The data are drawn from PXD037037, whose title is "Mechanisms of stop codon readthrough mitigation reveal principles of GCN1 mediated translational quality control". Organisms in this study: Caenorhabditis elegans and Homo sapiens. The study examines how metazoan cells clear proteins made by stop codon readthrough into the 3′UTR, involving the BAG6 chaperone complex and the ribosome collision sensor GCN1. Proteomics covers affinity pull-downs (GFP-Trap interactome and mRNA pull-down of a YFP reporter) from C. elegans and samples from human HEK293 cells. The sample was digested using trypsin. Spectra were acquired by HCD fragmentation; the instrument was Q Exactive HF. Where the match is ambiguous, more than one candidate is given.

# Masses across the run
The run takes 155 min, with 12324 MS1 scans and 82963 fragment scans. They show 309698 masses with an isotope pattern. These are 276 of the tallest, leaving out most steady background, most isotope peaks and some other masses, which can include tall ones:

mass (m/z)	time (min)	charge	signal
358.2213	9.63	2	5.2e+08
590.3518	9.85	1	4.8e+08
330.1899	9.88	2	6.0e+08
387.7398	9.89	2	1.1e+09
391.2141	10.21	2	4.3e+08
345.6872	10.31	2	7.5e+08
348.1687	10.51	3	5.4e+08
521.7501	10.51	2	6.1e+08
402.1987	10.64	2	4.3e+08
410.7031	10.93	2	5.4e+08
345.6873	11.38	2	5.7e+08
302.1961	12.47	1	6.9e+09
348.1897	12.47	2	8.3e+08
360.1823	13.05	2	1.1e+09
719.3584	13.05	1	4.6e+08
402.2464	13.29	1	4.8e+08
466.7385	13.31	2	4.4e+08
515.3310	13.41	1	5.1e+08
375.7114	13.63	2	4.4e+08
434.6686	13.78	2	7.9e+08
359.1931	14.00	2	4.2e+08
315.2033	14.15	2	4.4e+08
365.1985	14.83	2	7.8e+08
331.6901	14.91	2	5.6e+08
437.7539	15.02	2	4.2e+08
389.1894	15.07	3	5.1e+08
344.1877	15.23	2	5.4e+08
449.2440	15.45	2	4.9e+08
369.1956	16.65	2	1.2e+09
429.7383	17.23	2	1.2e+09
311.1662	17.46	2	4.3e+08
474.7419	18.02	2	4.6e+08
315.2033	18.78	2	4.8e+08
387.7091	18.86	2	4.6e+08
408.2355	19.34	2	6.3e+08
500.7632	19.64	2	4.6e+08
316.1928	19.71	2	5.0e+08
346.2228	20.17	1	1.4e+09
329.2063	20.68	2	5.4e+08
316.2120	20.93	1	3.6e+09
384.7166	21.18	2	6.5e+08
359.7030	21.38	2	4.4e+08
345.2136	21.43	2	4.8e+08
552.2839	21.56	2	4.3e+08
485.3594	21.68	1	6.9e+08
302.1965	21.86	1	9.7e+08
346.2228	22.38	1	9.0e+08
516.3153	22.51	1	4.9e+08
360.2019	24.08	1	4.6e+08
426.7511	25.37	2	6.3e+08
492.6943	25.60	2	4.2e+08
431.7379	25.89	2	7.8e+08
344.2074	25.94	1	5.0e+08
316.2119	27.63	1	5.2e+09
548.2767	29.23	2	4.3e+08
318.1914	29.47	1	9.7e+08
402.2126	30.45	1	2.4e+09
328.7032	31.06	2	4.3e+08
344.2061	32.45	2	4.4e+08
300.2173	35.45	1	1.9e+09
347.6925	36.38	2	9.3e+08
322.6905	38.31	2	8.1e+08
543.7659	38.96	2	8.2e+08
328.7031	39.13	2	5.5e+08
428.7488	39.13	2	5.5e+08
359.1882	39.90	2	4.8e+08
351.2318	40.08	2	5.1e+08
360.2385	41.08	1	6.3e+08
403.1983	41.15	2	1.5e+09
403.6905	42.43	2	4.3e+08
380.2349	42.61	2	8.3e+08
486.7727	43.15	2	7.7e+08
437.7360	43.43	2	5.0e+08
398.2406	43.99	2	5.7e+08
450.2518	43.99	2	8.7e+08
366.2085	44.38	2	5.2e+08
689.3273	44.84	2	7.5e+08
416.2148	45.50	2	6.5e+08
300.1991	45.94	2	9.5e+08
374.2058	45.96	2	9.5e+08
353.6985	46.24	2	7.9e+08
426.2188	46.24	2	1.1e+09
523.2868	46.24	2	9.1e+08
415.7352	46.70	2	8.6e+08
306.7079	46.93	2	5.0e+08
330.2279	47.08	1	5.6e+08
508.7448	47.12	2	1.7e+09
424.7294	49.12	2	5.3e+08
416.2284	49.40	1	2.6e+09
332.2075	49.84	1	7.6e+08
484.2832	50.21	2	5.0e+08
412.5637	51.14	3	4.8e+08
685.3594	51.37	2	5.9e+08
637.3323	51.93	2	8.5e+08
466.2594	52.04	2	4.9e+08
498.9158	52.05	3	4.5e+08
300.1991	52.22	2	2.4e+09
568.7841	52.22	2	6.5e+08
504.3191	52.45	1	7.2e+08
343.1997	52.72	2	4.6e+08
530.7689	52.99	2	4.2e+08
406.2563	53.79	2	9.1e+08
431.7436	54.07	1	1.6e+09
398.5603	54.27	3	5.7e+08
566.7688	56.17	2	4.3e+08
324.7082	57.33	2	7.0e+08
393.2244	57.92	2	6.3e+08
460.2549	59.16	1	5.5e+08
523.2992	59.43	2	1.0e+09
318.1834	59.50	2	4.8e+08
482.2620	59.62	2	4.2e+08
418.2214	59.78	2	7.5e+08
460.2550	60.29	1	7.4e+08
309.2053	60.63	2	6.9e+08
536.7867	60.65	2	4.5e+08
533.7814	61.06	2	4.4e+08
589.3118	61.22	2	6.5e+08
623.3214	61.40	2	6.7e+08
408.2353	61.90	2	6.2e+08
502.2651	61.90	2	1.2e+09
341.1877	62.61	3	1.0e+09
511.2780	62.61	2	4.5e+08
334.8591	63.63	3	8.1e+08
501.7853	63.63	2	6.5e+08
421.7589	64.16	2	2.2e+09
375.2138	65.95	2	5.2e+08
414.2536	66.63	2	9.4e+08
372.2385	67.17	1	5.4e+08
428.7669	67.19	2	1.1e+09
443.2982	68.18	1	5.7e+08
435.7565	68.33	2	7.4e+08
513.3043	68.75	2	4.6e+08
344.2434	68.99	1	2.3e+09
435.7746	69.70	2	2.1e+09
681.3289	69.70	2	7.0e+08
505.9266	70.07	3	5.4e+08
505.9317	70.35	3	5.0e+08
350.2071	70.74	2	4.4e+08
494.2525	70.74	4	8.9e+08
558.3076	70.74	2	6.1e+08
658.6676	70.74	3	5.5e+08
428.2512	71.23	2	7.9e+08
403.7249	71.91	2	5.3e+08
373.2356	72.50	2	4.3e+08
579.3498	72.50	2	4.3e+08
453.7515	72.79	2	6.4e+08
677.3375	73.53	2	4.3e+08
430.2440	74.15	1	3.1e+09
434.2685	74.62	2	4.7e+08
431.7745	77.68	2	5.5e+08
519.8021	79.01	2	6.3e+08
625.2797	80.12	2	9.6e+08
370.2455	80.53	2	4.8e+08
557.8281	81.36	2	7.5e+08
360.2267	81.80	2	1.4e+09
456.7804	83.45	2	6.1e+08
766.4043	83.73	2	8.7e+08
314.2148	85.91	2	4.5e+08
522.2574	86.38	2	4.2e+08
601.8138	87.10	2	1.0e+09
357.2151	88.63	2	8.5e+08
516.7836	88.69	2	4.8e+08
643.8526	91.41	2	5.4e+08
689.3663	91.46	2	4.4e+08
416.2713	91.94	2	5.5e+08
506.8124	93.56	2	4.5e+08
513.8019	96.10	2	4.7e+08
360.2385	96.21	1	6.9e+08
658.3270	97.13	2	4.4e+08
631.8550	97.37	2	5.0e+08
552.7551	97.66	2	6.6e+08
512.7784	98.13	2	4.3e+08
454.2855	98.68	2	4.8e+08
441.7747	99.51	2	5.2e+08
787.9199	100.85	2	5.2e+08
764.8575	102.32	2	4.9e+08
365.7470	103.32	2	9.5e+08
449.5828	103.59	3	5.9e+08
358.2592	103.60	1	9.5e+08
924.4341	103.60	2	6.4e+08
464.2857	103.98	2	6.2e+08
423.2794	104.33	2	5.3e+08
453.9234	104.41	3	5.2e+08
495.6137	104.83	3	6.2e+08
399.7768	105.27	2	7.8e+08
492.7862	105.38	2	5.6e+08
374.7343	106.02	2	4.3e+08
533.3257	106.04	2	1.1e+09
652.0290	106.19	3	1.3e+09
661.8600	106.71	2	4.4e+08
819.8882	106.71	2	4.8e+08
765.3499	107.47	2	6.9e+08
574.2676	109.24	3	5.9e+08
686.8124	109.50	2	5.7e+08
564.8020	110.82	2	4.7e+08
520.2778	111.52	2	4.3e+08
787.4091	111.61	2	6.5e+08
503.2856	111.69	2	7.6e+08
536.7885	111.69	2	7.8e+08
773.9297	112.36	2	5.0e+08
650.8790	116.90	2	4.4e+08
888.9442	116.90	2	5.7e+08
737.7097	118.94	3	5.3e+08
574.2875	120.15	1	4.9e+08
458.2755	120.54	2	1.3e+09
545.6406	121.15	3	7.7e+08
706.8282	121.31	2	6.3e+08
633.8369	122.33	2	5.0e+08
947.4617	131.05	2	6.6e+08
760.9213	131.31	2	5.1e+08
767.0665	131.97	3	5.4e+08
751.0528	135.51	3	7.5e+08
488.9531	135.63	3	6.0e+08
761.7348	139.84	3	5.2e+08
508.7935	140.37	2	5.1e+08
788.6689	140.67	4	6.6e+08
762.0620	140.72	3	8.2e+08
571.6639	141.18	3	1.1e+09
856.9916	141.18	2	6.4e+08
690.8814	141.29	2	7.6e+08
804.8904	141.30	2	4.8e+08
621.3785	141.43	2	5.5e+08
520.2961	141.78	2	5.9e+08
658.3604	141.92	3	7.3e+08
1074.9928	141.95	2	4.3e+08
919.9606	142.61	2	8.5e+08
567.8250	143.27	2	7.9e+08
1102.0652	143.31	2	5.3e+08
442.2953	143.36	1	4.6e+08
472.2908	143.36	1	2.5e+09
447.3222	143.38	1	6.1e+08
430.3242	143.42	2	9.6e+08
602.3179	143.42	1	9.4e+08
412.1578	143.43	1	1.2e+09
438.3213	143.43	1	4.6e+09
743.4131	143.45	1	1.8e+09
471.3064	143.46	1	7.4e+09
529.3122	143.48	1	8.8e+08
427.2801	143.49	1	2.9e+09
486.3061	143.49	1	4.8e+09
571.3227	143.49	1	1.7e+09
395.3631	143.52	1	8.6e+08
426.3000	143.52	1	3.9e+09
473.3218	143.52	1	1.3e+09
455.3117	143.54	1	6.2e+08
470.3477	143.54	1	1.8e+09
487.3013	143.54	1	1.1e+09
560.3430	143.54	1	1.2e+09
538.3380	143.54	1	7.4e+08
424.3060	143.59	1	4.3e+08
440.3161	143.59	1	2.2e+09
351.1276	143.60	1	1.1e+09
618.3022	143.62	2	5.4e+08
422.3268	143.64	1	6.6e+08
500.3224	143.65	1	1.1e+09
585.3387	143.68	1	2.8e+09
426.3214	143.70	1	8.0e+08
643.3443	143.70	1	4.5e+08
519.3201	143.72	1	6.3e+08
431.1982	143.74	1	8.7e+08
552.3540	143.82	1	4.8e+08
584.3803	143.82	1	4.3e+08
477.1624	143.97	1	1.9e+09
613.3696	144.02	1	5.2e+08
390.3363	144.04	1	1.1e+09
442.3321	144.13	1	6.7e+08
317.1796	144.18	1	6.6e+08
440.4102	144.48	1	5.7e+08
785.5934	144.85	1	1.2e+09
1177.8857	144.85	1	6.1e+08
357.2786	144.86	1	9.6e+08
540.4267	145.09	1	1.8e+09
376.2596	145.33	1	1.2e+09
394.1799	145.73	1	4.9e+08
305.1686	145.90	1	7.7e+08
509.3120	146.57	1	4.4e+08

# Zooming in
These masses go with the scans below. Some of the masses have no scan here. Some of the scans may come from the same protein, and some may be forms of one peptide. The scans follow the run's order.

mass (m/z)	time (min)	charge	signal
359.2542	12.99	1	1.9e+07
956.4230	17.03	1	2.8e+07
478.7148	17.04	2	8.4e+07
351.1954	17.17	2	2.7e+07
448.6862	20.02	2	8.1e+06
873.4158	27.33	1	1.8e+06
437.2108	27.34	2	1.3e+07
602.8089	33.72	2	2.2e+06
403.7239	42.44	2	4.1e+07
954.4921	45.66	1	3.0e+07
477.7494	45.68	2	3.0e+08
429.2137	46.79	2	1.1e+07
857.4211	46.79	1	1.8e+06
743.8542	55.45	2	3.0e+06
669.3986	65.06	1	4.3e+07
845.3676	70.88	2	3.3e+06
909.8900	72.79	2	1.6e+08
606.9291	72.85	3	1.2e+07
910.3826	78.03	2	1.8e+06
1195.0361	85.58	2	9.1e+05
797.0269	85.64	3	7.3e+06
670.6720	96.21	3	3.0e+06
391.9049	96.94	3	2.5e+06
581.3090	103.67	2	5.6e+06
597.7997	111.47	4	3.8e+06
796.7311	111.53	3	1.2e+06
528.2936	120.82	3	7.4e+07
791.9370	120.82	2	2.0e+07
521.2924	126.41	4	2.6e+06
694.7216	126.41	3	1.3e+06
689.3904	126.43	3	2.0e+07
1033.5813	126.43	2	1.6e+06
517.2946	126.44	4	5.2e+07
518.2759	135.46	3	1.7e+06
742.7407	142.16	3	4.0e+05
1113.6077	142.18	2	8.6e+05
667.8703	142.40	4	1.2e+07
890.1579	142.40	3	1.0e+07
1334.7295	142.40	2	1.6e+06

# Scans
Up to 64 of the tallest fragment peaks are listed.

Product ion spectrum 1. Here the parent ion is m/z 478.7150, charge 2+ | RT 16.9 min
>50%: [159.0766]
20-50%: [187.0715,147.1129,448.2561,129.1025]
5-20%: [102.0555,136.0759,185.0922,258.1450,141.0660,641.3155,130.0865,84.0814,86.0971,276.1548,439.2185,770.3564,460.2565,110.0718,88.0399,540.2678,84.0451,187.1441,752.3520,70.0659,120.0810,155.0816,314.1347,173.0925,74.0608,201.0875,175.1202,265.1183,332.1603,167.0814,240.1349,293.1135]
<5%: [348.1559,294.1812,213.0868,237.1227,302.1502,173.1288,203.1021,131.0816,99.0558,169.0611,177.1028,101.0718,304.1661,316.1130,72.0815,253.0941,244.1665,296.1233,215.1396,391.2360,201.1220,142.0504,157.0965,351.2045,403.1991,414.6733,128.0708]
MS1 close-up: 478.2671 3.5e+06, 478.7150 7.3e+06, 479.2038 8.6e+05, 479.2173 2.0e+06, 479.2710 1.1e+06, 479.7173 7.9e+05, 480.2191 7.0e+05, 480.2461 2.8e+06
Peptide: DAETTYEK [secure]
Protein: Vitellogenin-2 (vit-2, P05690) (or a close relative)
Annotated peaks:
74.0608  immonium T
84.0451  immonium E-H2O
84.0814  immonium K-NH3
88.0399  a1
102.0555  immonium E
129.1025  y1-H2O
130.0865  y1-NH3
136.0759  immonium Y
147.1129  y1
159.0766  a2
169.0611  b2-H2O
173.0925  int AE-CO
185.0922  int TT-H2O
187.0715  b2
201.0875  int AE
203.1021  int TT
237.1227  int TY-CO
258.1450  y2-H2O
265.1183  int TY
276.1548  y2
293.1135  int YE
316.1130  b3
439.2185  y3
540.2678  y4
641.3155  y5
752.3520  y6-H2O
770.3564  y6

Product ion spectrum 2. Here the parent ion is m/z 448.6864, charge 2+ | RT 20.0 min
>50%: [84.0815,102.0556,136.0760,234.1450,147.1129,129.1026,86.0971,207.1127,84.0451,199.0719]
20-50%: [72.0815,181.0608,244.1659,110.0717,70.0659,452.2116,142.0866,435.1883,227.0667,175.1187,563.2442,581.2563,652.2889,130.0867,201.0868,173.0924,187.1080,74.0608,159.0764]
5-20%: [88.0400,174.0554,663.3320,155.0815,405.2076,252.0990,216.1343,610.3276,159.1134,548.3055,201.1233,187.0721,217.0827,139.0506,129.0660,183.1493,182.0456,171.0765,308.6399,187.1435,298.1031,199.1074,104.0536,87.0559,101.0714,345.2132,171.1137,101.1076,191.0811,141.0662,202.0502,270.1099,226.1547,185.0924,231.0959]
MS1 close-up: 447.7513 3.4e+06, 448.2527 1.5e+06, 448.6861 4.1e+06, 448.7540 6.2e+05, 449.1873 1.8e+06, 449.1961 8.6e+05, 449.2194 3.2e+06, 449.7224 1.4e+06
Peptide: EDAEW[Dioxidation]SK [probable]
Protein: Vitellogenin-2 (vit-2, P05690) (or a close relative)
Annotated peaks:
84.0451  immonium E-H2O
84.0815  immonium K-NH3
88.0400  immonium D
101.1076  immonium K
102.0556  a1
129.1026  y1-H2O
130.0867  y1-NH3
147.1129  y1
216.1343  y2-H2O
217.0827  a2
227.0667  b2-H2O
234.1450  y2
298.1031  b3-H2O
435.1883  y3-NH3
452.2116  y3
563.2442  y4-H2O
581.2563  y4
652.2889  y5

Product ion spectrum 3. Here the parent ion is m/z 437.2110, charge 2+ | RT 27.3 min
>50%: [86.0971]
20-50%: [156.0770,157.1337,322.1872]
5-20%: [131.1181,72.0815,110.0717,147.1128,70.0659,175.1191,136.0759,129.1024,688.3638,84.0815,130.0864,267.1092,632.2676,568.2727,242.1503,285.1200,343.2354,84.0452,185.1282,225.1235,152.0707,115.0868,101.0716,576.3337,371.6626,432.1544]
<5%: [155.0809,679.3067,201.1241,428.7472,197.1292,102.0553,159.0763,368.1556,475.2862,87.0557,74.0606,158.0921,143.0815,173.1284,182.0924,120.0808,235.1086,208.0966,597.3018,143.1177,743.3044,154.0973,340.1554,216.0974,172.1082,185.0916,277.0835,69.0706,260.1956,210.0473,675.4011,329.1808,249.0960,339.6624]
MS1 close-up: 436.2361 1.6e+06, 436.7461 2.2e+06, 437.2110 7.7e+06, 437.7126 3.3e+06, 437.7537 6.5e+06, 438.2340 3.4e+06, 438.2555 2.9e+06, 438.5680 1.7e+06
Peptide: IQSLM[Oxidation]EH [secure]
Protein: Vitellogenin-2 (vit-2, P05690) (or a close relative)
Annotated peaks:
84.0452  immonium E-H2O
86.0971  immonium L/I
101.0716  immonium Q
102.0553  immonium E
110.0717  immonium H
156.0770  y1
225.1235  b2-NH3
242.1503  b2
267.1092  y2-H2O
285.1200  y2
329.1808  b3
368.1556  y3-CH4SO
371.6626  y6-H2O²⁺
432.1544  y3
568.2727  y5-CH4SO
632.2676  y5
743.3044  y6-NH3

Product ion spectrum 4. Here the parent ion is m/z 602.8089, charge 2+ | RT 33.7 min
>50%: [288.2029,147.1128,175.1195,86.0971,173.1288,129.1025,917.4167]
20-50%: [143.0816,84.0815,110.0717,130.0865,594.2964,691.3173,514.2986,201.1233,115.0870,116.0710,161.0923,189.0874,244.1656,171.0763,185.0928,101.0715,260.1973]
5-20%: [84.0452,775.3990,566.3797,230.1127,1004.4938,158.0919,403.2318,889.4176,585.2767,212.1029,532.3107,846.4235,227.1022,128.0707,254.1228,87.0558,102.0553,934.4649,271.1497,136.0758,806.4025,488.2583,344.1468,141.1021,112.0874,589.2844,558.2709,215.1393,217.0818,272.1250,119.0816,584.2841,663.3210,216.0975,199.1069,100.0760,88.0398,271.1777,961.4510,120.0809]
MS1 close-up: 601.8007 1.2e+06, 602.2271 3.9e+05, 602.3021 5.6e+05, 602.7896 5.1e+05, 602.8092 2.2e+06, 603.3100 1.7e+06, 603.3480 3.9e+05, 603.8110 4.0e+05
Peptide: NRQYEPEIR [secure]
Protein: Vitellogenin-2 (vit-2, P05690) (or a close relative)
Annotated peaks:
84.0452  immonium E-H2O
86.0971  immonium L/I
87.0558  a1
101.0715  immonium Q
102.0553  immonium E
112.0874  immonium R-NH3
136.0758  immonium Y
158.0919  y1-NH3
175.1195  y1
254.1228  b2-NH3
271.1497  b2
271.1777  y2-NH3
288.2029  y2
514.2986  y4
594.2964  precursor-NH3²⁺
663.3210  a5
691.3173  b5
806.4025  y6
889.4176  a7
917.4167  b7
934.4649  y7

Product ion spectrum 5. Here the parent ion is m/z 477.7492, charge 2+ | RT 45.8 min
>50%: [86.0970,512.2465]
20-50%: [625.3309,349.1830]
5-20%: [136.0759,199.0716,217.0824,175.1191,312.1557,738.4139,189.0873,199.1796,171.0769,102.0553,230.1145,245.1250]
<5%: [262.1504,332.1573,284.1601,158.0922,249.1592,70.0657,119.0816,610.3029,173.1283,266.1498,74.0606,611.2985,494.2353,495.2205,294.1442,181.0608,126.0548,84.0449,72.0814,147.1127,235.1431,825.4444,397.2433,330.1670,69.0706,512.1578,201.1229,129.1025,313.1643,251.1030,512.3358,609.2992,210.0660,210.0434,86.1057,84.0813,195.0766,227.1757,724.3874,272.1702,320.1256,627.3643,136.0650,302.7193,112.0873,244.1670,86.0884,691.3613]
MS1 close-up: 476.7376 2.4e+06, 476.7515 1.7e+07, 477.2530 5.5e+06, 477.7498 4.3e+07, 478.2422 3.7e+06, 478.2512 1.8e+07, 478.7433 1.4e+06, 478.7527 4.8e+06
Peptide: ESIIYSSR [secure]
Protein: Vitellogenin-2 (vit-2, P05690) (or a close relative)
Annotated peaks:
84.0449  immonium E-H2O
86.0970  immonium L/I
102.0553  a1
112.0873  immonium R-NH3
136.0759  immonium Y
158.0922  y1-NH3
173.1283  int SI-CO
175.1191  y1
189.0873  a2
199.0716  b2-H2O
199.1796  int II-CO
201.1229  int SI
217.0824  b2
227.1757  int II
245.1250  y2-NH3
251.1030  int YS
262.1504  y2
312.1557  b3-H2O
330.1670  b3
332.1573  y3-NH3
349.1830  y3
494.2353  y4-H2O
495.2205  y4-NH3
512.2465  y4
625.3309  y5
738.4139  y6
825.4444  y7

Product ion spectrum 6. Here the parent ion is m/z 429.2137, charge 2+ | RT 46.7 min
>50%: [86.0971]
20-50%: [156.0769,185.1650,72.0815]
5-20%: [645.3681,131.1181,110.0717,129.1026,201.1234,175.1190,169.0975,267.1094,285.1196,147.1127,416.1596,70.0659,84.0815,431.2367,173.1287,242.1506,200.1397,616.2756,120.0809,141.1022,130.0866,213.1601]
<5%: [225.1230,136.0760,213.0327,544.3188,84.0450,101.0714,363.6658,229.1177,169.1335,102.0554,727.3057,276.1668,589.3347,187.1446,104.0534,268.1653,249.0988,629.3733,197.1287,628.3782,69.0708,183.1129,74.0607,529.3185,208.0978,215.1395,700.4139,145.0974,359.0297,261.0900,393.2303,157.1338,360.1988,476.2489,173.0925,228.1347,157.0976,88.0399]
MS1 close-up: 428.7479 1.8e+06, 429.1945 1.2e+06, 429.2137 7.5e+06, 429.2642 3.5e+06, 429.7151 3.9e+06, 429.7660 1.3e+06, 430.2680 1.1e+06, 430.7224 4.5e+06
Compared with scan 3, this peptide measures about 15.99 Da lighter. Shared peaks include scan 3's b2, y1 and y2. Shifted by that mass: that scan's y3 to 416.1596, y5 to 616.2756.
Peptide: IQSLMEH [probable]
Protein: Vitellogenin-2 (vit-2, P05690) (or a close relative)
Annotated peaks:
84.0450  immonium E-H2O
86.0971  immonium L/I
101.0714  immonium Q
102.0554  immonium E
104.0534  immonium M
110.0717  immonium H
156.0769  y1
173.1287  int SL-CO
183.1129  int SL-H2O
201.1234  int SL
225.1230  b2-NH3
242.1506  b2
261.0900  int ME
267.1094  y2-H2O
285.1196  y2
363.6658  y6-H2O²⁺
416.1596  y3
616.2756  y5
727.3057  y6-NH3

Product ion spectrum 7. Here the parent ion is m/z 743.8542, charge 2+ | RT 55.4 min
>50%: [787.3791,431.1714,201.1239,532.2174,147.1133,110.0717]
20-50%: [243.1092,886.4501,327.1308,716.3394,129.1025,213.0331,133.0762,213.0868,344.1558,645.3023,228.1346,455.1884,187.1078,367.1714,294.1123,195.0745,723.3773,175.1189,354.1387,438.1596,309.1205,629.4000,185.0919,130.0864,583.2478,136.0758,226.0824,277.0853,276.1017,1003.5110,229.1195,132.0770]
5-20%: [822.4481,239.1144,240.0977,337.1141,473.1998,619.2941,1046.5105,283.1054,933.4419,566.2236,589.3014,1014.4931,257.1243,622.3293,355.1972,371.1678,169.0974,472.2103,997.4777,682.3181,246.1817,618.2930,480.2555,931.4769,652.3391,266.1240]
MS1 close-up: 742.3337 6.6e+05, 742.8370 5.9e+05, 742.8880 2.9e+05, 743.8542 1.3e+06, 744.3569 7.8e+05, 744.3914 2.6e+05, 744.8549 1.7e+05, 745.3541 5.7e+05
Peptide: ETNQQVAALTHQM[Oxidation] [secure]
Protein: Vitellogenin-2 (vit-2, P05690) (or a close relative)
Annotated peaks:
110.0717  immonium H
213.0868  b2-H2O
276.1017  y2-H2O
277.0853  y2-NH3
294.1123  y2
327.1308  b3-H2O
344.1558  int TNQ
367.1714  y3-CH4SO
371.1678  int NQQ
431.1714  y3
455.1884  b4-H2O
473.1998  b4
480.2555  int LTHQ
532.2174  y4
583.2478  b5-H2O
645.3023  y5
652.3391  y6-CH4SO
682.3181  b6-H2O
716.3394  y6
723.3773  y7-CH4SO
787.3791  y7
822.4481  y8-CH4SO
886.4501  y8
997.4777  y9-NH3
1014.4931  y9

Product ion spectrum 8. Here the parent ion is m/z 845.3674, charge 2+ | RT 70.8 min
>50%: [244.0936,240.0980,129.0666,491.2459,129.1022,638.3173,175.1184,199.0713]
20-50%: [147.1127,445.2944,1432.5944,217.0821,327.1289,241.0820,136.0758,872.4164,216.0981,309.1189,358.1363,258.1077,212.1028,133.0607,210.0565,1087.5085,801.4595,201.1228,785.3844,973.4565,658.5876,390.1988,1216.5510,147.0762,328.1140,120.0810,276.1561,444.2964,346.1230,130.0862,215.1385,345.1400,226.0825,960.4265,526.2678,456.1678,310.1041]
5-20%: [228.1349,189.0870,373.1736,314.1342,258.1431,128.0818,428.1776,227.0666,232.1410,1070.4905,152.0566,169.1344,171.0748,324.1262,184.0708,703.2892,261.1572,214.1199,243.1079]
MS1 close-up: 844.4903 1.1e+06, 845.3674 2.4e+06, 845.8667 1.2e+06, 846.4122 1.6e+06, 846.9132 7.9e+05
Peptide: EQSEENTSFFTNEK [secure]
Protein: Vitellogenin-2 (vit-2, P05690) (or a close relative)
Annotated peaks:
120.0810  immonium F
129.1022  y1-H2O
130.0862  y1-NH3
147.1127  y1
171.0748  int TS-H2O
189.0870  int TS
199.0713  int SE-H2O
216.0981  int QS
217.0821  int SE
226.0825  int EN-H2O
240.0980  b2-H2O
241.0820  b2-NH3
244.0936  int EN
258.1077  b2
258.1431  y2-H2O
276.1561  y2
327.1289  b3-H2O
328.1140  b3-NH3
345.1400  b3
346.1230  int SEE
373.1736  y3-NH3
390.1988  y3
456.1678  b4-H2O
491.2459  y4
638.3173  y5
785.3844  y6
872.4164  y7
973.4565  y8
1070.4905  y9-NH3
1087.5085  y9
1216.5510  y10

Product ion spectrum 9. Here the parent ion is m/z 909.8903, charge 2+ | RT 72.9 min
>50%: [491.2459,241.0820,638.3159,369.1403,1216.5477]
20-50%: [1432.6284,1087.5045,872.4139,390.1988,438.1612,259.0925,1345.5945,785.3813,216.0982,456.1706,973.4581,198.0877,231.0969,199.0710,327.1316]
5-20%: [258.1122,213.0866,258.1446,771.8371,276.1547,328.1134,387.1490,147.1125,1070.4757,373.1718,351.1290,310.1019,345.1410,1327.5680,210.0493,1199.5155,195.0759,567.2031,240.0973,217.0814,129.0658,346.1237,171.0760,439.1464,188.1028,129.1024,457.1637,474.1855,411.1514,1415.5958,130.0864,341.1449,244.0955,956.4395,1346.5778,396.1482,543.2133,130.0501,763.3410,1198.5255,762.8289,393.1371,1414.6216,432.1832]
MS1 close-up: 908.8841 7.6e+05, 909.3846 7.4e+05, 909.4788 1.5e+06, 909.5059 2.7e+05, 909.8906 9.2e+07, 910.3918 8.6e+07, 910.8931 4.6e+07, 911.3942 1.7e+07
Against scan 8, this peptide measures about 129.05 Da heavier. Shared peaks include scan 8's y3, y4, y5, y6, y7, y8, y9 and y10. Shifted by that mass: that scan's b2 to 387.1490 (b3 here), b3 to 474.1855 (b4 here).
Peptide: EEQSEENTSFFTNEK [secure]
Protein: Vitellogenin-2 (vit-2, P05690) (or a close relative)
Annotated peaks:
129.1024  y1-H2O
130.0864  y1-NH3
147.1125  y1
188.1028  int QS-CO
198.0877  int QS-H2O
199.0710  int SE-H2O
216.0982  int QS
217.0814  int SE
231.0969  a2
241.0820  b2-H2O
258.1446  y2-H2O
259.0925  b2
276.1547  y2
327.1316  int EQS-H2O
328.1134  int SEE-H2O
345.1410  int EQS
346.1237  int SEE
369.1403  b3-H2O
373.1718  y3-NH3
387.1490  b3
390.1988  y3
456.1706  b4-H2O
474.1855  b4
491.2459  y4
638.3159  y5
771.8371  y13-H2O²⁺
785.3813  y6
872.4139  y7
956.4395  y8-NH3
973.4581  y8
1070.4757  y9-NH3
1087.5045  y9
1198.5255  y10-H2O
1199.5155  y10-NH3
1216.5477  y10
1327.5680  y11-H2O
1345.5945  y11
1414.6216  y12-H2O
1415.5958  y12-NH3
1432.6284  y12

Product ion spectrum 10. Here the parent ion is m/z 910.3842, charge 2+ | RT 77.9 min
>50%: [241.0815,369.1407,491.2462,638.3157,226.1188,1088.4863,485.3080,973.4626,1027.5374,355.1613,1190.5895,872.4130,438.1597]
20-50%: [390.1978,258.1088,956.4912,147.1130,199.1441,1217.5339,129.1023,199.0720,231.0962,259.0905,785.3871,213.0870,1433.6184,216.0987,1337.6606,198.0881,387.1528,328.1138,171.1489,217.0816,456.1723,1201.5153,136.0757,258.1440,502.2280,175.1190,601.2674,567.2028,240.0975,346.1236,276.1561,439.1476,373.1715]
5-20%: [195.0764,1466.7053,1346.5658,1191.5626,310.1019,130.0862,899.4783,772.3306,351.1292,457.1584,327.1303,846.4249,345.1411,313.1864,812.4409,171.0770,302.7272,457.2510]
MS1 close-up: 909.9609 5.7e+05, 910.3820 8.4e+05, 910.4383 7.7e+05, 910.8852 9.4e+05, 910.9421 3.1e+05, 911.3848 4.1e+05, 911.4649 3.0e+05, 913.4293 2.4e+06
Compared with scan 9, this peptide measures about 0.99 Da heavier. Shared peaks include scan 9's y1, y2, y3, y4, y5, y6, y7 and y8. Shifted by that mass: scan 9's y9 to 1088.4863, y10 to 1217.5339, y11 to 1346.5658, y12 to 1433.6184.
Peptide: EEQSEEN[Deamidated]TSFFTNEK [secure]
Protein: Vitellogenin-2 (vit-2, P05690) (or a close relative)
Annotated peaks:
129.1023  y1-H2O
130.0862  y1-NH3
147.1130  y1
198.0881  int QS-H2O
199.0720  int SE-H2O
216.0987  int QS
217.0816  int SE
231.0962  a2
240.0975  int EQ-H2O
241.0815  b2-H2O
258.1088  int EQ
258.1440  y2-H2O
259.0905  b2
276.1561  y2
327.1303  int EQS-H2O
328.1138  int SEE-H2O
345.1411  int EQS
346.1236  int SEE
369.1407  b3-H2O
373.1715  y3-NH3
387.1528  b3
390.1978  y3
456.1723  b4-H2O
457.1584  b4-NH3
491.2462  y4
638.3157  y5
772.3306  y13-H2O²⁺
785.3871  y6
872.4130  y7
973.4626  y8
1088.4863  y9
1217.5339  y10
1346.5658  y11
1433.6184  y12

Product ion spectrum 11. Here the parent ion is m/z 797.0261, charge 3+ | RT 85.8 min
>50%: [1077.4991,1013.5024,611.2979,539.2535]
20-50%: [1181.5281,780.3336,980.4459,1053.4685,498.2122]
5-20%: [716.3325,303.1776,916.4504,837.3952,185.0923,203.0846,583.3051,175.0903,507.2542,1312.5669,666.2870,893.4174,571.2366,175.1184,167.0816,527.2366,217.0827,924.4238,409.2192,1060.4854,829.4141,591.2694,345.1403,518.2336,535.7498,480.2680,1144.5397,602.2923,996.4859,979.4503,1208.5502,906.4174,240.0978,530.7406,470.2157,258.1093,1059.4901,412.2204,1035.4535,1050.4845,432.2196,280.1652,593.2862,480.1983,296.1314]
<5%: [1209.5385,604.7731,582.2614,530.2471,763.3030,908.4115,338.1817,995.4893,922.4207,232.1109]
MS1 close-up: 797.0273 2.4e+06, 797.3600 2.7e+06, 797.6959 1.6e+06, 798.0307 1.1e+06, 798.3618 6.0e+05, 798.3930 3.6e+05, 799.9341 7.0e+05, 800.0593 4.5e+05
Peptide: MAASHLPESEQMPSLNSM[Oxidation]EQR [secure]
Protein: Vitellogenin-2 (vit-2, P05690)
Annotated peaks:
167.0816  int PS-H2O
175.0903  a2
175.1184  y1
185.0923  int PS
203.0846  b2
217.0827  int ES
240.0978  int EQ-H2O
258.1093  int EQ
303.1776  y2
338.1817  int SHL
345.1403  int SEQ
409.2192  int ASHL
412.2204  int PSLN
432.2196  y3
470.2157  a5
480.1983  b5-H2O
498.2122  b5
507.2542  y9-CH4SO²⁺
518.2336  b10-H2O²⁺
527.2366  b10²⁺
530.2471  y9-H2O²⁺
530.7406  y9-NH3²⁺
539.2535  y9²⁺
571.2366  int PESEQ
582.2614  b11-H2O²⁺
583.3051  a6
591.2694  b11²⁺
593.2862  b6-H2O
602.2923  y5-CH4SO
604.7731  y10²⁺
611.2979  b6
666.2870  y5
716.3325  y6-CH4SO
763.3030  y6-NH3
780.3336  y6
829.4141  y7-CH4SO
837.3952  b8
893.4174  y7
906.4174  b9-H2O
916.4504  y8-CH4SO
924.4238  b9
980.4459  y8
1013.5024  y9-CH4SO
1035.4535  b10-H2O
1053.4685  b10
1059.4901  y9-H2O
1077.4991  y9
1144.5397  y10-CH4SO
1181.5281  b11
1208.5502  y10
1312.5669  b12

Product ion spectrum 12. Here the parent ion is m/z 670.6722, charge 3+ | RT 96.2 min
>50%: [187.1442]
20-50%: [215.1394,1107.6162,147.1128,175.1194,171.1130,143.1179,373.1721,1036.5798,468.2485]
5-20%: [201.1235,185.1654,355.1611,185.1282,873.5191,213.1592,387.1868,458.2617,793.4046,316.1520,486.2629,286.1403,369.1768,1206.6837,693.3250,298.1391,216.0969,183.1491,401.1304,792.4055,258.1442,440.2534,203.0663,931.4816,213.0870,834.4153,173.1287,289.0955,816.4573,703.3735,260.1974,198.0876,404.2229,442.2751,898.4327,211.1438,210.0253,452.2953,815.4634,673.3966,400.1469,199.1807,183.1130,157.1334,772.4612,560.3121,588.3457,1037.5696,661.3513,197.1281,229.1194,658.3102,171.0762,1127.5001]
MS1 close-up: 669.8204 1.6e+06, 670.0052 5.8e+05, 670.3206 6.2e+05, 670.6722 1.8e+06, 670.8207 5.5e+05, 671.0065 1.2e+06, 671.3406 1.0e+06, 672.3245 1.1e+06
Peptide: TLEGDC[Carbamidomethyl]QVAYTVIREQK [secure]
Protein: Vitellogenin-2 (vit-2, P05690) (or a close relative)
Annotated peaks:
147.1128  y1
187.1442  a2
197.1281  b2-H2O
215.1394  b2
258.1442  y2-NH3
387.1868  y3-NH3
560.3121  y4
673.3966  y5
772.4612  y6
873.5191  y7
898.4327  y15²⁺
1036.5798  y8
1107.6162  y9
1206.6837  y10

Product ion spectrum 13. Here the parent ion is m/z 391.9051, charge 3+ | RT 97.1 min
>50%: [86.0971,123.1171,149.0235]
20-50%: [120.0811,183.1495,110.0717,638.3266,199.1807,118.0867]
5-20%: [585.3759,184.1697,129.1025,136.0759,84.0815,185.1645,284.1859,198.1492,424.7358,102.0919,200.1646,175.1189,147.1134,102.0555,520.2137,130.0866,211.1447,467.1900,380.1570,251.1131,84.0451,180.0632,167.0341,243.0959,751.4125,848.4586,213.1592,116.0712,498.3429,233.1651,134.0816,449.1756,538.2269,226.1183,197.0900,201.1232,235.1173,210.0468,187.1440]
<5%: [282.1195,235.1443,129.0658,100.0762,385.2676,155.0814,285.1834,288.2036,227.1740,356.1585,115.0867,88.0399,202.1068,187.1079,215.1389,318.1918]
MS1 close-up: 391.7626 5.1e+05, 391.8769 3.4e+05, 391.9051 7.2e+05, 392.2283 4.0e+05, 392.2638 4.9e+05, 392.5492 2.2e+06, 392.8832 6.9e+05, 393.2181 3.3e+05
Peptide: VLLPIYK[Carboxymethyl]NR [uncertain]
Protein: Vitellogenin-2 (vit-2, P05690) (or a close relative), if the peptide is right
Annotated peaks:
86.0971  immonium L/I
136.0759  immonium Y
175.1189  y1
185.1645  a2
213.1592  b2
424.7358  y6²⁺
638.3266  y4
751.4125  y5
848.4586  y6

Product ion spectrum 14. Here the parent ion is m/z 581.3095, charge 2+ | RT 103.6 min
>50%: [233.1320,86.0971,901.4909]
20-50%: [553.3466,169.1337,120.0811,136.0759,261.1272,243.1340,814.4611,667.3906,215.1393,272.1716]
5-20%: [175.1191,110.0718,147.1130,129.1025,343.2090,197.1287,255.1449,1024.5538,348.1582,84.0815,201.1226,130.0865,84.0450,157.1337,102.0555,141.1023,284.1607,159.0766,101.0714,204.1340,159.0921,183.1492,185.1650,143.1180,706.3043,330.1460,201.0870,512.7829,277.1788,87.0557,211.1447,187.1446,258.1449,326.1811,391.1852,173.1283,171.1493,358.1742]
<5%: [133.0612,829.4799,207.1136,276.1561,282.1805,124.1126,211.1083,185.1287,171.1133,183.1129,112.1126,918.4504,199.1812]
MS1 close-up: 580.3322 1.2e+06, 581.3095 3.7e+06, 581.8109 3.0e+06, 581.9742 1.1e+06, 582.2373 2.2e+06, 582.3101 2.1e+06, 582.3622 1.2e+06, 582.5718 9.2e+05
Peptide: M[Oxidation]ISFNPIAPR [secure]
Protein: Vitellogenin-2 (vit-2, P05690) (or a close relative)
Annotated peaks:
86.0971  immonium L/I
87.0557  immonium N
120.0811  immonium F
157.1337  int IA-CO
173.1283  int IS-CO
175.1191  y1
183.1129  int IS-H2O
183.1492  int PI-CO
185.1287  int IA
197.1287  b2-CH4SO
201.1226  int IS
211.1447  int PI
233.1320  a2
255.1449  y2-NH3
261.1272  b2
272.1716  y2
277.1788  y5²⁺
282.1805  int PIA
284.1607  b3-CH4SO
326.1811  y3-NH3
330.1460  b3-H2O
343.2090  y3
348.1582  b3
553.3466  y5
667.3906  y6
814.4611  y7
901.4909  y8

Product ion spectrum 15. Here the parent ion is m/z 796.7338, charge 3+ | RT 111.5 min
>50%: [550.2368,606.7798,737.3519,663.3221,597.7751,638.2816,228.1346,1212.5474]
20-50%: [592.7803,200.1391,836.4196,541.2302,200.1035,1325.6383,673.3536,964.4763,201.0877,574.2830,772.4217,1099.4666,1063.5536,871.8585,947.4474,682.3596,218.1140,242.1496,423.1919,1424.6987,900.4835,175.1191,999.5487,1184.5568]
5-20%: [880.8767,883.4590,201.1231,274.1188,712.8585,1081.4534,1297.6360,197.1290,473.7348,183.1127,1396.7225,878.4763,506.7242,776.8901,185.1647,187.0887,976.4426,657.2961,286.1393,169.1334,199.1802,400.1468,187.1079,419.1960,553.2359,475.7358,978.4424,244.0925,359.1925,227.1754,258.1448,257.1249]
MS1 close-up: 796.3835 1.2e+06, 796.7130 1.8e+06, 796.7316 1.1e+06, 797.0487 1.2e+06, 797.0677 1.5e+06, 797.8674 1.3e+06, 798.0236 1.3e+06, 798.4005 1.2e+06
Peptide: MMHTRPEESLLVQVVSQM[Oxidation]EK [secure]
Protein: Vitellogenin-2 (vit-2, P05690) (or a close relative)
Annotated peaks:
183.1127  int SL-H2O
187.1079  int VS
199.1802  int LL-CO
200.1391  int VQ-CO
201.1231  int SL
227.1754  int LL
228.1346  int VQ
258.1448  y2-H2O
359.1925  y3-CH4SO
400.1468  b3
423.1919  y3
473.7348  y8-H2O²⁺
506.7242  b8²⁺
541.2302  b9-H2O²⁺
550.2368  b9²⁺
574.2830  y5-CH4SO
597.7751  b10-H2O²⁺
606.7798  b10²⁺
638.2816  y5
657.2961  b5
663.3221  b11²⁺
673.3536  y6-CH4SO
712.8585  b12²⁺
737.3519  y6
772.4217  y7-CH4SO
776.8901  b13²⁺
836.4196  y7
900.4835  y8-CH4SO
947.4474  y8-NH3
964.4763  y8
999.5487  y9-CH4SO
1063.5536  y9
1081.4534  b9-H2O
1099.4666  b9
1184.5568  a10
1212.5474  b10
1297.6360  a11
1325.6383  b11
1424.6987  b12

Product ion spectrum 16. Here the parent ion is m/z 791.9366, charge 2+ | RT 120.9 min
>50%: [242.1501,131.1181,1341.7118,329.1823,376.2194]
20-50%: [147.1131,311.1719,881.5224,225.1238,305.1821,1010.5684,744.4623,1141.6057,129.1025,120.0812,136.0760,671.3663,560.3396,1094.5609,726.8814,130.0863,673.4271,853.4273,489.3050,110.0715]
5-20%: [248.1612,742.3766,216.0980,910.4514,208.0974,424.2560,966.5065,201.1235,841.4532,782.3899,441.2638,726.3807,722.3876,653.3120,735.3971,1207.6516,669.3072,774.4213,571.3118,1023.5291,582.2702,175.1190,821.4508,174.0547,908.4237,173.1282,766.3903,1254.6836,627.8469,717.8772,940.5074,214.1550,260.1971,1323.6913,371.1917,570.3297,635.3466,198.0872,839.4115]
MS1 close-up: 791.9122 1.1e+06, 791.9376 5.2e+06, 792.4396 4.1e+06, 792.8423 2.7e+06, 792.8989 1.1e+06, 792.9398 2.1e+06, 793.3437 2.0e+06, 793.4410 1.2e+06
Compared with scan 6, the neutral mass is about 725.45 Da heavier. Recurring here: that scan's b2. Shifted by that mass: that scan's y1 to 881.5224 (y9 here), y2 to 1010.5684 (y10 here), y3 to 1141.6057 (y11 here), y5 to 1341.7118 (y13 here).
Peptide: IQSLMEHALAIAGTK [secure]
Protein: Vitellogenin-2 (vit-2, P05690) (or a close relative)
Annotated peaks:
110.0715  immonium H
129.1025  y1-H2O
130.0863  y1-NH3
147.1131  y1
173.1282  int SL-CO
198.0872  int QS-H2O
201.1235  int SL
214.1550  a2
216.0980  int QS
225.1238  b2-NH3
242.1501  b2
248.1612  y2
305.1821  y3
311.1719  b3-H2O
329.1823  b3
376.2194  y4
424.2560  b4-H2O
441.2638  y9²⁺
489.3050  y5
560.3396  y6
571.3118  y11²⁺
627.8469  y12²⁺
671.3663  y13²⁺
673.4271  y7
726.3807  y14-H2O²⁺
726.8814  y14-NH3²⁺
735.3971  y14²⁺
744.4623  y8
839.4115  b7
881.5224  y9
910.4514  b8
1010.5684  y10
1023.5291  b9
1094.5609  b10
1141.6057  y11
1207.6516  b11
1254.6836  y12
1341.7118  y13

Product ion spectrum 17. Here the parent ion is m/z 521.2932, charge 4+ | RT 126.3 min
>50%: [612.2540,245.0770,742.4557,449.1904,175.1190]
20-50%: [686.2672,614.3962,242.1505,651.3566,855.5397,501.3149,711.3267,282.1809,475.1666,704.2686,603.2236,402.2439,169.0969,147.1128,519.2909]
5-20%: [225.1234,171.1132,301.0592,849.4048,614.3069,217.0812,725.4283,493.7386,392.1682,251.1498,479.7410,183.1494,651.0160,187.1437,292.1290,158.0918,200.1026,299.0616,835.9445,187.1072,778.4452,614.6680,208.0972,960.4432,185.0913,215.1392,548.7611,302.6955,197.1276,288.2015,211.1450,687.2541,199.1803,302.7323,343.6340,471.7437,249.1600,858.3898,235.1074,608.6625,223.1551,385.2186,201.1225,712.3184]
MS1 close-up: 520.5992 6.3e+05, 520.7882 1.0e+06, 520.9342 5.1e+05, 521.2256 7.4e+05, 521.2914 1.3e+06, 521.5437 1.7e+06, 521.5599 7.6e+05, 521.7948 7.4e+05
Peptide: IQAVDDRYIH[Oxidation]LQLVNIR [favoured]
Protein: Vitellogenin-2 (vit-2, P05690), if the peptide is right
Annotated peaks:
158.0918  y1-NH3
175.1190  y1
225.1234  b2-NH3
242.1505  b2
288.2015  y2
385.2186  y3-NH3
402.2439  y3
501.3149  y4
519.2909  y12³⁺
614.3069  b10²⁺
614.3962  y5
725.4283  y6-NH3
742.4557  y6
778.4452  y12²⁺
835.9445  y13²⁺
855.5397  y7

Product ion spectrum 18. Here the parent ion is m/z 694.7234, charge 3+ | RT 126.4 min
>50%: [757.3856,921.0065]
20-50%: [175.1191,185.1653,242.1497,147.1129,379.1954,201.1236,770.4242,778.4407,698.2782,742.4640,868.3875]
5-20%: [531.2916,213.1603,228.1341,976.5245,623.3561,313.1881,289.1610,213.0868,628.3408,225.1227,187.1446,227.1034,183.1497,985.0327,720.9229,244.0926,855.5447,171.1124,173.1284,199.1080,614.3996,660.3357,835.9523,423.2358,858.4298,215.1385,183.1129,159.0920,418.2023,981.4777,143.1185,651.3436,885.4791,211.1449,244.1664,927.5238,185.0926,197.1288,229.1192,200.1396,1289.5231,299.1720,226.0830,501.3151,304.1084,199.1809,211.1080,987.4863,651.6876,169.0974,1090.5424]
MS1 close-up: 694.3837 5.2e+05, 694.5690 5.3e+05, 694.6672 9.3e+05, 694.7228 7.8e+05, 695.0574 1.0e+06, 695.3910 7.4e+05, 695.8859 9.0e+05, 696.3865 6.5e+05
Peptide: IQAVDDRYIH[Oxidation]LQLVNIR [uncertain]
Protein: Vitellogenin-2 (vit-2, P05690), if the peptide is right
Annotated peaks:
175.1191  y1
225.1227  b2-NH3
242.1497  b2
299.1720  int QAV
313.1881  b3
501.3151  y4
614.3996  y5
720.9229  y11²⁺
742.4640  y6
778.4407  y12²⁺
835.9523  y13²⁺
855.5447  y7
885.4791  y14²⁺
921.0065  y15²⁺
976.5245  y16-NH3²⁺
985.0327  y16²⁺

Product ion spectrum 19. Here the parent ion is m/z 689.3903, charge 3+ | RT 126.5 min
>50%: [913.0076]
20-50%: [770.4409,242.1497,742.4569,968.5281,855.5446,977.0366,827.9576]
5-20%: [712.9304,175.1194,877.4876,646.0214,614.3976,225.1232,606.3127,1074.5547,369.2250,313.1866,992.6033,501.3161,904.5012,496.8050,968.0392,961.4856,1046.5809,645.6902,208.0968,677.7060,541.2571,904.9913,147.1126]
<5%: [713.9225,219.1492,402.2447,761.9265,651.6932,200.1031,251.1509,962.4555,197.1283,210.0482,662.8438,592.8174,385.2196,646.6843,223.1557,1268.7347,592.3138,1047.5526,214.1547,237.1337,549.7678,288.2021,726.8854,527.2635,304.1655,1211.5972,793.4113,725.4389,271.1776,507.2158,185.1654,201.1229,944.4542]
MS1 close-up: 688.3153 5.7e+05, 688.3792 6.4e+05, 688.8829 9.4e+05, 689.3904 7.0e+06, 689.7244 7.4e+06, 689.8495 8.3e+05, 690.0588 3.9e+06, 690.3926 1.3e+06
Peptide: IQAVDDRYIHLQLVNIR [secure]
Protein: Vitellogenin-2 (vit-2, P05690)
Annotated peaks:
175.1194  y1
200.1031  int QA
214.1547  a2
223.1557  int IH-CO
225.1232  b2-NH3
242.1497  b2
251.1509  int IH
271.1776  y2-NH3
288.2021  y2
313.1866  b3
385.2196  y3-NH3
402.2447  y3
496.8050  y8²⁺
501.3161  y4
606.3127  b10²⁺
614.3976  y5
651.6932  y16³⁺
662.8438  b11²⁺
712.9304  y11²⁺
725.4389  y6-NH3
726.8854  b12²⁺
742.4569  y6
761.9265  y12-NH3²⁺
770.4409  y12²⁺
827.9576  y13²⁺
855.5446  y7
877.4876  y14²⁺
904.5012  y15-NH3²⁺
913.0076  y15²⁺
944.4542  b8-NH3
961.4856  b8
968.0392  y16-H2O²⁺
968.5281  y16-NH3²⁺
977.0366  y16²⁺
992.6033  y8
1074.5547  b9
1211.5972  b10
1268.7347  y10

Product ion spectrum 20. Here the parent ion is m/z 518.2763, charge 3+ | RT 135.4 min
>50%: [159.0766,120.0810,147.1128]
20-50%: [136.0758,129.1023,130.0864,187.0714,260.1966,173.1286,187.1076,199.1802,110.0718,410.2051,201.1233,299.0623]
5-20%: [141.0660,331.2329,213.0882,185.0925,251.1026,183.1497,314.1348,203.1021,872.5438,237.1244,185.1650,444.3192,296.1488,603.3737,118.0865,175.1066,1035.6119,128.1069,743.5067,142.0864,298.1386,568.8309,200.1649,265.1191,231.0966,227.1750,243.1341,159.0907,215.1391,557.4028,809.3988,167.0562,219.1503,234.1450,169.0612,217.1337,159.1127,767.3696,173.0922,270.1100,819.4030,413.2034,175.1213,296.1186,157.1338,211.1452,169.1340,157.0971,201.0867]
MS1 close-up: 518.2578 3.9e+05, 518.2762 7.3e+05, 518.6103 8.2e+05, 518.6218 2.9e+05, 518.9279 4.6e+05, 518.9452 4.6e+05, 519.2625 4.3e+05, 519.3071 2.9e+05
Against scan 1, this peptide measures about 596.39 Da heavier. Recurring here: that scan's b2 and y1. Moved by the same mass: scan 1's y2 to 872.5438 (y7 here), y3 to 1035.6119 (y8 here).
Peptide: DAETTYEK[Carboxymethyl]ILALK [favoured]
Protein: Vitellogenin-2 (vit-2, P05690) (or a close relative), if the peptide is right
Annotated peaks:
129.1023  y1-H2O
130.0864  y1-NH3
136.0758  immonium Y
147.1128  y1
159.0766  a2
169.0612  b2-H2O
187.0714  b2
260.1966  y2
331.2329  y3
444.3192  y4
557.4028  y5
568.8309  y9²⁺
743.5067  y6
872.5438  y7
1035.6119  y8

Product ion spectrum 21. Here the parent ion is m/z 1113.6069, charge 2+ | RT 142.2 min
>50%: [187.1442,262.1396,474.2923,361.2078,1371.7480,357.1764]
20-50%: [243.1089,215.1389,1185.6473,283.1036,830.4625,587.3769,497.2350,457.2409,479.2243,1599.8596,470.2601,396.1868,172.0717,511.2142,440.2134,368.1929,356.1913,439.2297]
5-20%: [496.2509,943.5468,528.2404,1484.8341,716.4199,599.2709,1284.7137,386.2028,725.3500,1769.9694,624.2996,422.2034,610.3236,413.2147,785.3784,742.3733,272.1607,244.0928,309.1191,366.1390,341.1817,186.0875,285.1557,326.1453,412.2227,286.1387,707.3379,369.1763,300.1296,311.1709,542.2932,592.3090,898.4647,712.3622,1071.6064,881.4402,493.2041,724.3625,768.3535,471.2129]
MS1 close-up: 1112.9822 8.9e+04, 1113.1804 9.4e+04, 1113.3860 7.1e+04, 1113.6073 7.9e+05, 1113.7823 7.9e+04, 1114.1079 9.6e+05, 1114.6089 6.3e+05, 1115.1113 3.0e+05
Peptide: TIGNAGLDISVNQLNEIIVDK [secure]
Protein: Vitellogenin-2 (vit-2, P05690)
Annotated peaks:
172.0717  int GN
186.0875  int NA
187.1442  a2
215.1389  b2
243.1089  int NQ
244.0928  int NE
262.1396  y2
272.1607  b3
285.1557  int IGN
286.1387  int GLD
300.1296  int GNAG
356.1913  int NQL
357.1764  int LNE
361.2078  y3
368.1929  b4-H2O
369.1763  b4-NH3
386.2028  b4
439.2297  b5-H2O
440.2134  b5-NH3
457.2409  b5
470.2601  int LNEI
474.2923  y4
496.2509  b6-H2O
497.2350  b6-NH3
587.3769  y5
610.3236  b7-NH3
716.4199  y6
724.3625  b8-H2O
725.3500  b8-NH3
742.3733  b8
830.4625  y7
943.5468  y8
1071.6064  y9
1185.6473  y10
1284.7137  y11
1371.7480  y12
1484.8341  y13
1599.8596  y14
1769.9694  y16

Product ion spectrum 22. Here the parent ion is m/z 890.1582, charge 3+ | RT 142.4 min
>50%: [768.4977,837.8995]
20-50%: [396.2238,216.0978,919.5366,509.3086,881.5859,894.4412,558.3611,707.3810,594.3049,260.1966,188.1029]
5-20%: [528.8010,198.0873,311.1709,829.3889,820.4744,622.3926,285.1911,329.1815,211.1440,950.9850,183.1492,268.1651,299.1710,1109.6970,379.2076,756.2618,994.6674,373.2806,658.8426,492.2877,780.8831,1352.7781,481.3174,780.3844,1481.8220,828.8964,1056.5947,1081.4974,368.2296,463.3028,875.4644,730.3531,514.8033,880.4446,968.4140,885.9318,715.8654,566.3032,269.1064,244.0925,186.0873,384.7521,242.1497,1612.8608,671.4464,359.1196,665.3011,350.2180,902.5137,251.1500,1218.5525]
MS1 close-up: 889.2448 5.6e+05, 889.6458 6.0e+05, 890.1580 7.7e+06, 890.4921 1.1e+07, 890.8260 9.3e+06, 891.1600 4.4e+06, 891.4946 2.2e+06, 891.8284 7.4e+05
Peptide: NTIQHILVHMENEDILPLGQILK [secure]
Protein: Vitellogenin-2 (vit-2, P05690)
Annotated peaks:
183.1492  int LP-CO
186.0873  int GQ
188.1029  a2
198.0873  b2-H2O
211.1440  int LP
216.0978  b2
242.1497  int IQ
244.0925  int EN
251.1500  int HI
260.1966  y2
268.1651  int PLG
269.1064  int HM
299.1710  int LGQ
311.1709  b3-H2O
329.1815  b3
350.2180  int LVH
359.1196  int NED
373.2806  y3
379.2076  int IQH
384.7521  y7²⁺
396.2238  int PLGQ
463.3028  int HILV
509.3086  int PLGQI
528.8010  b9²⁺
558.3611  y5
566.3032  a5
594.3049  b5
622.3926  int PLGQIL
658.8426  b11²⁺
671.4464  y6
707.3810  b6
715.8654  b12²⁺
768.4977  y7
780.3844  b13²⁺
780.8831  b13²⁺ M+1
820.4744  b7
828.8964  b14-H2O²⁺
829.3889  b14-NH3²⁺
837.8995  b14²⁺
875.4644  y15²⁺
881.5859  y8
885.9318  b15-NH3²⁺
894.4412  b15²⁺
902.5137  b8-NH3
919.5366  b8
950.9850  b16²⁺
994.6674  y9
1056.5947  b9
1109.6970  y10
1352.7781  y12
1481.8220  y13
1612.8608  y14

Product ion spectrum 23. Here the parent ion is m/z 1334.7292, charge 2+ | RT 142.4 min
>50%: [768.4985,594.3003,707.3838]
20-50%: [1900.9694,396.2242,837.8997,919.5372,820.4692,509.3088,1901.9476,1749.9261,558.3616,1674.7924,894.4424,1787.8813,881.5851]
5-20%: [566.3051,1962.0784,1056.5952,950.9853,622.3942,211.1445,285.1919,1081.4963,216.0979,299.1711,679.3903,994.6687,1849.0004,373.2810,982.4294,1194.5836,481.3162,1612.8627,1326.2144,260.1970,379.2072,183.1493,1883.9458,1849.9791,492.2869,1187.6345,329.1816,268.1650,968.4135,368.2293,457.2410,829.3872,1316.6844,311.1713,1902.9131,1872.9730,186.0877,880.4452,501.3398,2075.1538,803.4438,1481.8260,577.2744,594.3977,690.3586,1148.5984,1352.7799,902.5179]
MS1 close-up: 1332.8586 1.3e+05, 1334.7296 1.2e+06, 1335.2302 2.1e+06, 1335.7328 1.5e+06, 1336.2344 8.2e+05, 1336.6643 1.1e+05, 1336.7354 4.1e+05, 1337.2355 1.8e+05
The same neutral mass as scan 22, at another charge and at about the same time. The peaks in common include scan 22's y3, y5, y7, y8, y9, y12, y13 and y14.
Peptide: NTIQHILVHMENEDILPLGQILK [secure]
Protein: Vitellogenin-2 (vit-2, P05690)
Annotated peaks:
183.1493  int LP-CO
186.0877  int GQ
211.1445  int LP
216.0979  b2
260.1970  y2
268.1650  int PLG
299.1711  int LGQ
311.1713  b3-H2O
329.1816  b3
373.2810  y3
379.2072  int IQH
396.2242  int PLGQ
457.2410  b4
501.3398  y4
509.3088  int PLGQI
558.3616  y5
566.3051  a5
577.2744  b5-NH3
594.3003  b5
622.3942  int PLGQIL
679.3903  a6
690.3586  b6-NH3
707.3838  b6
768.4985  y7
803.4438  b7-NH3
820.4692  b7
829.3872  b14-NH3²⁺
837.8997  b14²⁺
881.5851  y8
894.4424  b15²⁺
902.5179  b8-NH3
919.5372  b8
950.9853  b16²⁺
994.6687  y9
1056.5952  b9
1148.5984  b20²⁺
1187.6345  b10
1316.6844  b11
1326.2144  precursor-NH3²⁺
1352.7799  y12
1481.8260  y13
1612.8627  y14
1674.7924  b14
1749.9261  y15
1787.8813  b15
1849.0004  y16
1872.9730  a16
1883.9458  b16-NH3
1900.9694  b16
1962.0784  y17
2075.1538  y18

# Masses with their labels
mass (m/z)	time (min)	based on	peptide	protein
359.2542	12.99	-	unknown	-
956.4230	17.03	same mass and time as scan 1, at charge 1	DAETTYEK	vit-2 (or a close relative)
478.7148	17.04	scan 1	DAETTYEK	vit-2 (or a close relative)
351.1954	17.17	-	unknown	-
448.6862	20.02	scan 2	EDAEW[Dioxidation]SK	vit-2 (or a close relative)
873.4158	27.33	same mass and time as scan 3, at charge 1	IQSLM[Oxidation]EH	vit-2 (or a close relative)
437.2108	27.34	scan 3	IQSLM[Oxidation]EH	vit-2 (or a close relative)
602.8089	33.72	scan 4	NRQYEPEIR	vit-2 (or a close relative)
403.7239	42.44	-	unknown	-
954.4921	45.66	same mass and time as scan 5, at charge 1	ESIIYSSR	vit-2 (or a close relative)
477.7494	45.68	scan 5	ESIIYSSR	vit-2 (or a close relative)
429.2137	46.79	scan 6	IQSLMEH	vit-2 (or a close relative)
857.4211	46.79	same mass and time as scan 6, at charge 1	IQSLMEH	vit-2 (or a close relative)
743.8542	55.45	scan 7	ETNQQVAALTHQM[Oxidation]	vit-2 (or a close relative)
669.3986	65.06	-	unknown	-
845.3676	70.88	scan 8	EQSEENTSFFTNEK	vit-2 (or a close relative)
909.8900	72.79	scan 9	EEQSEENTSFFTNEK	vit-2 (or a close relative)
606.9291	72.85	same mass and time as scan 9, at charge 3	EEQSEENTSFFTNEK	vit-2 (or a close relative)
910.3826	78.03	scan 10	EEQSEEN[Deamidated]TSFFTNEK	vit-2 (or a close relative)
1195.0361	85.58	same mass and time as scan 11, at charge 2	MAASHLPESEQMPSLNSM[Oxidation]EQR	vit-2
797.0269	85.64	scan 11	MAASHLPESEQMPSLNSM[Oxidation]EQR	vit-2
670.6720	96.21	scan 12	TLEGDC[Carbamidomethyl]QVAYTVIREQK	vit-2 (or a close relative)
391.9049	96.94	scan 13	VLLPIYK[Carboxymethyl]NR (uncertain)	vit-2 (or a close relative), if the peptide is right
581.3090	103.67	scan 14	M[Oxidation]ISFNPIAPR	vit-2 (or a close relative)
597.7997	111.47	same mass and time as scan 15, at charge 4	MMHTRPEESLLVQVVSQM[Oxidation]EK	vit-2 (or a close relative)
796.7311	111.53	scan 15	MMHTRPEESLLVQVVSQM[Oxidation]EK	vit-2 (or a close relative)
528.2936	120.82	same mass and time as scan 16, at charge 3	IQSLMEHALAIAGTK	vit-2 (or a close relative)
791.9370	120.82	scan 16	IQSLMEHALAIAGTK	vit-2 (or a close relative)
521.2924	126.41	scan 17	IQAVDDRYIH[Oxidation]LQLVNIR (uncertain)	vit-2, if the peptide is right
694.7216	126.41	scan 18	IQAVDDRYIH[Oxidation]LQLVNIR (uncertain)	vit-2, if the peptide is right
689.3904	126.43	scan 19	IQAVDDRYIHLQLVNIR	vit-2
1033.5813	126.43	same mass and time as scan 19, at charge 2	IQAVDDRYIHLQLVNIR	vit-2
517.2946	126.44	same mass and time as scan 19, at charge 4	IQAVDDRYIHLQLVNIR	vit-2
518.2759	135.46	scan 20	DAETTYEK[Carboxymethyl]ILALK (uncertain)	vit-2 (or a close relative), if the peptide is right
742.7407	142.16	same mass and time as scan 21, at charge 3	TIGNAGLDISVNQLNEIIVDK	vit-2
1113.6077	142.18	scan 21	TIGNAGLDISVNQLNEIIVDK	vit-2
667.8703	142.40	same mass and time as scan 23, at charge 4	NTIQHILVHMENEDILPLGQILK	vit-2
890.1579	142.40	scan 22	NTIQHILVHMENEDILPLGQILK	vit-2
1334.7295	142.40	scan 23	NTIQHILVHMENEDILPLGQILK	vit-2

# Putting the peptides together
- Scans 1, 2, 3, 4, 5, 6, 7, 8, 9, 10, 11, 12, 14, 15, 16, 19, 21, 22 and 23: 16 peptides of Vitellogenin-2 (vit-2, P05690). These scans cover residues 60-97, 128-134, 143-152, 165-196, 297-304, 387-424, 501-508, 514-534, 569-577 and 584-616 of its 1613 residues. 12 of the peptides could also come from a close relative. Scans 13, 17, 18 and 20 may belong here too.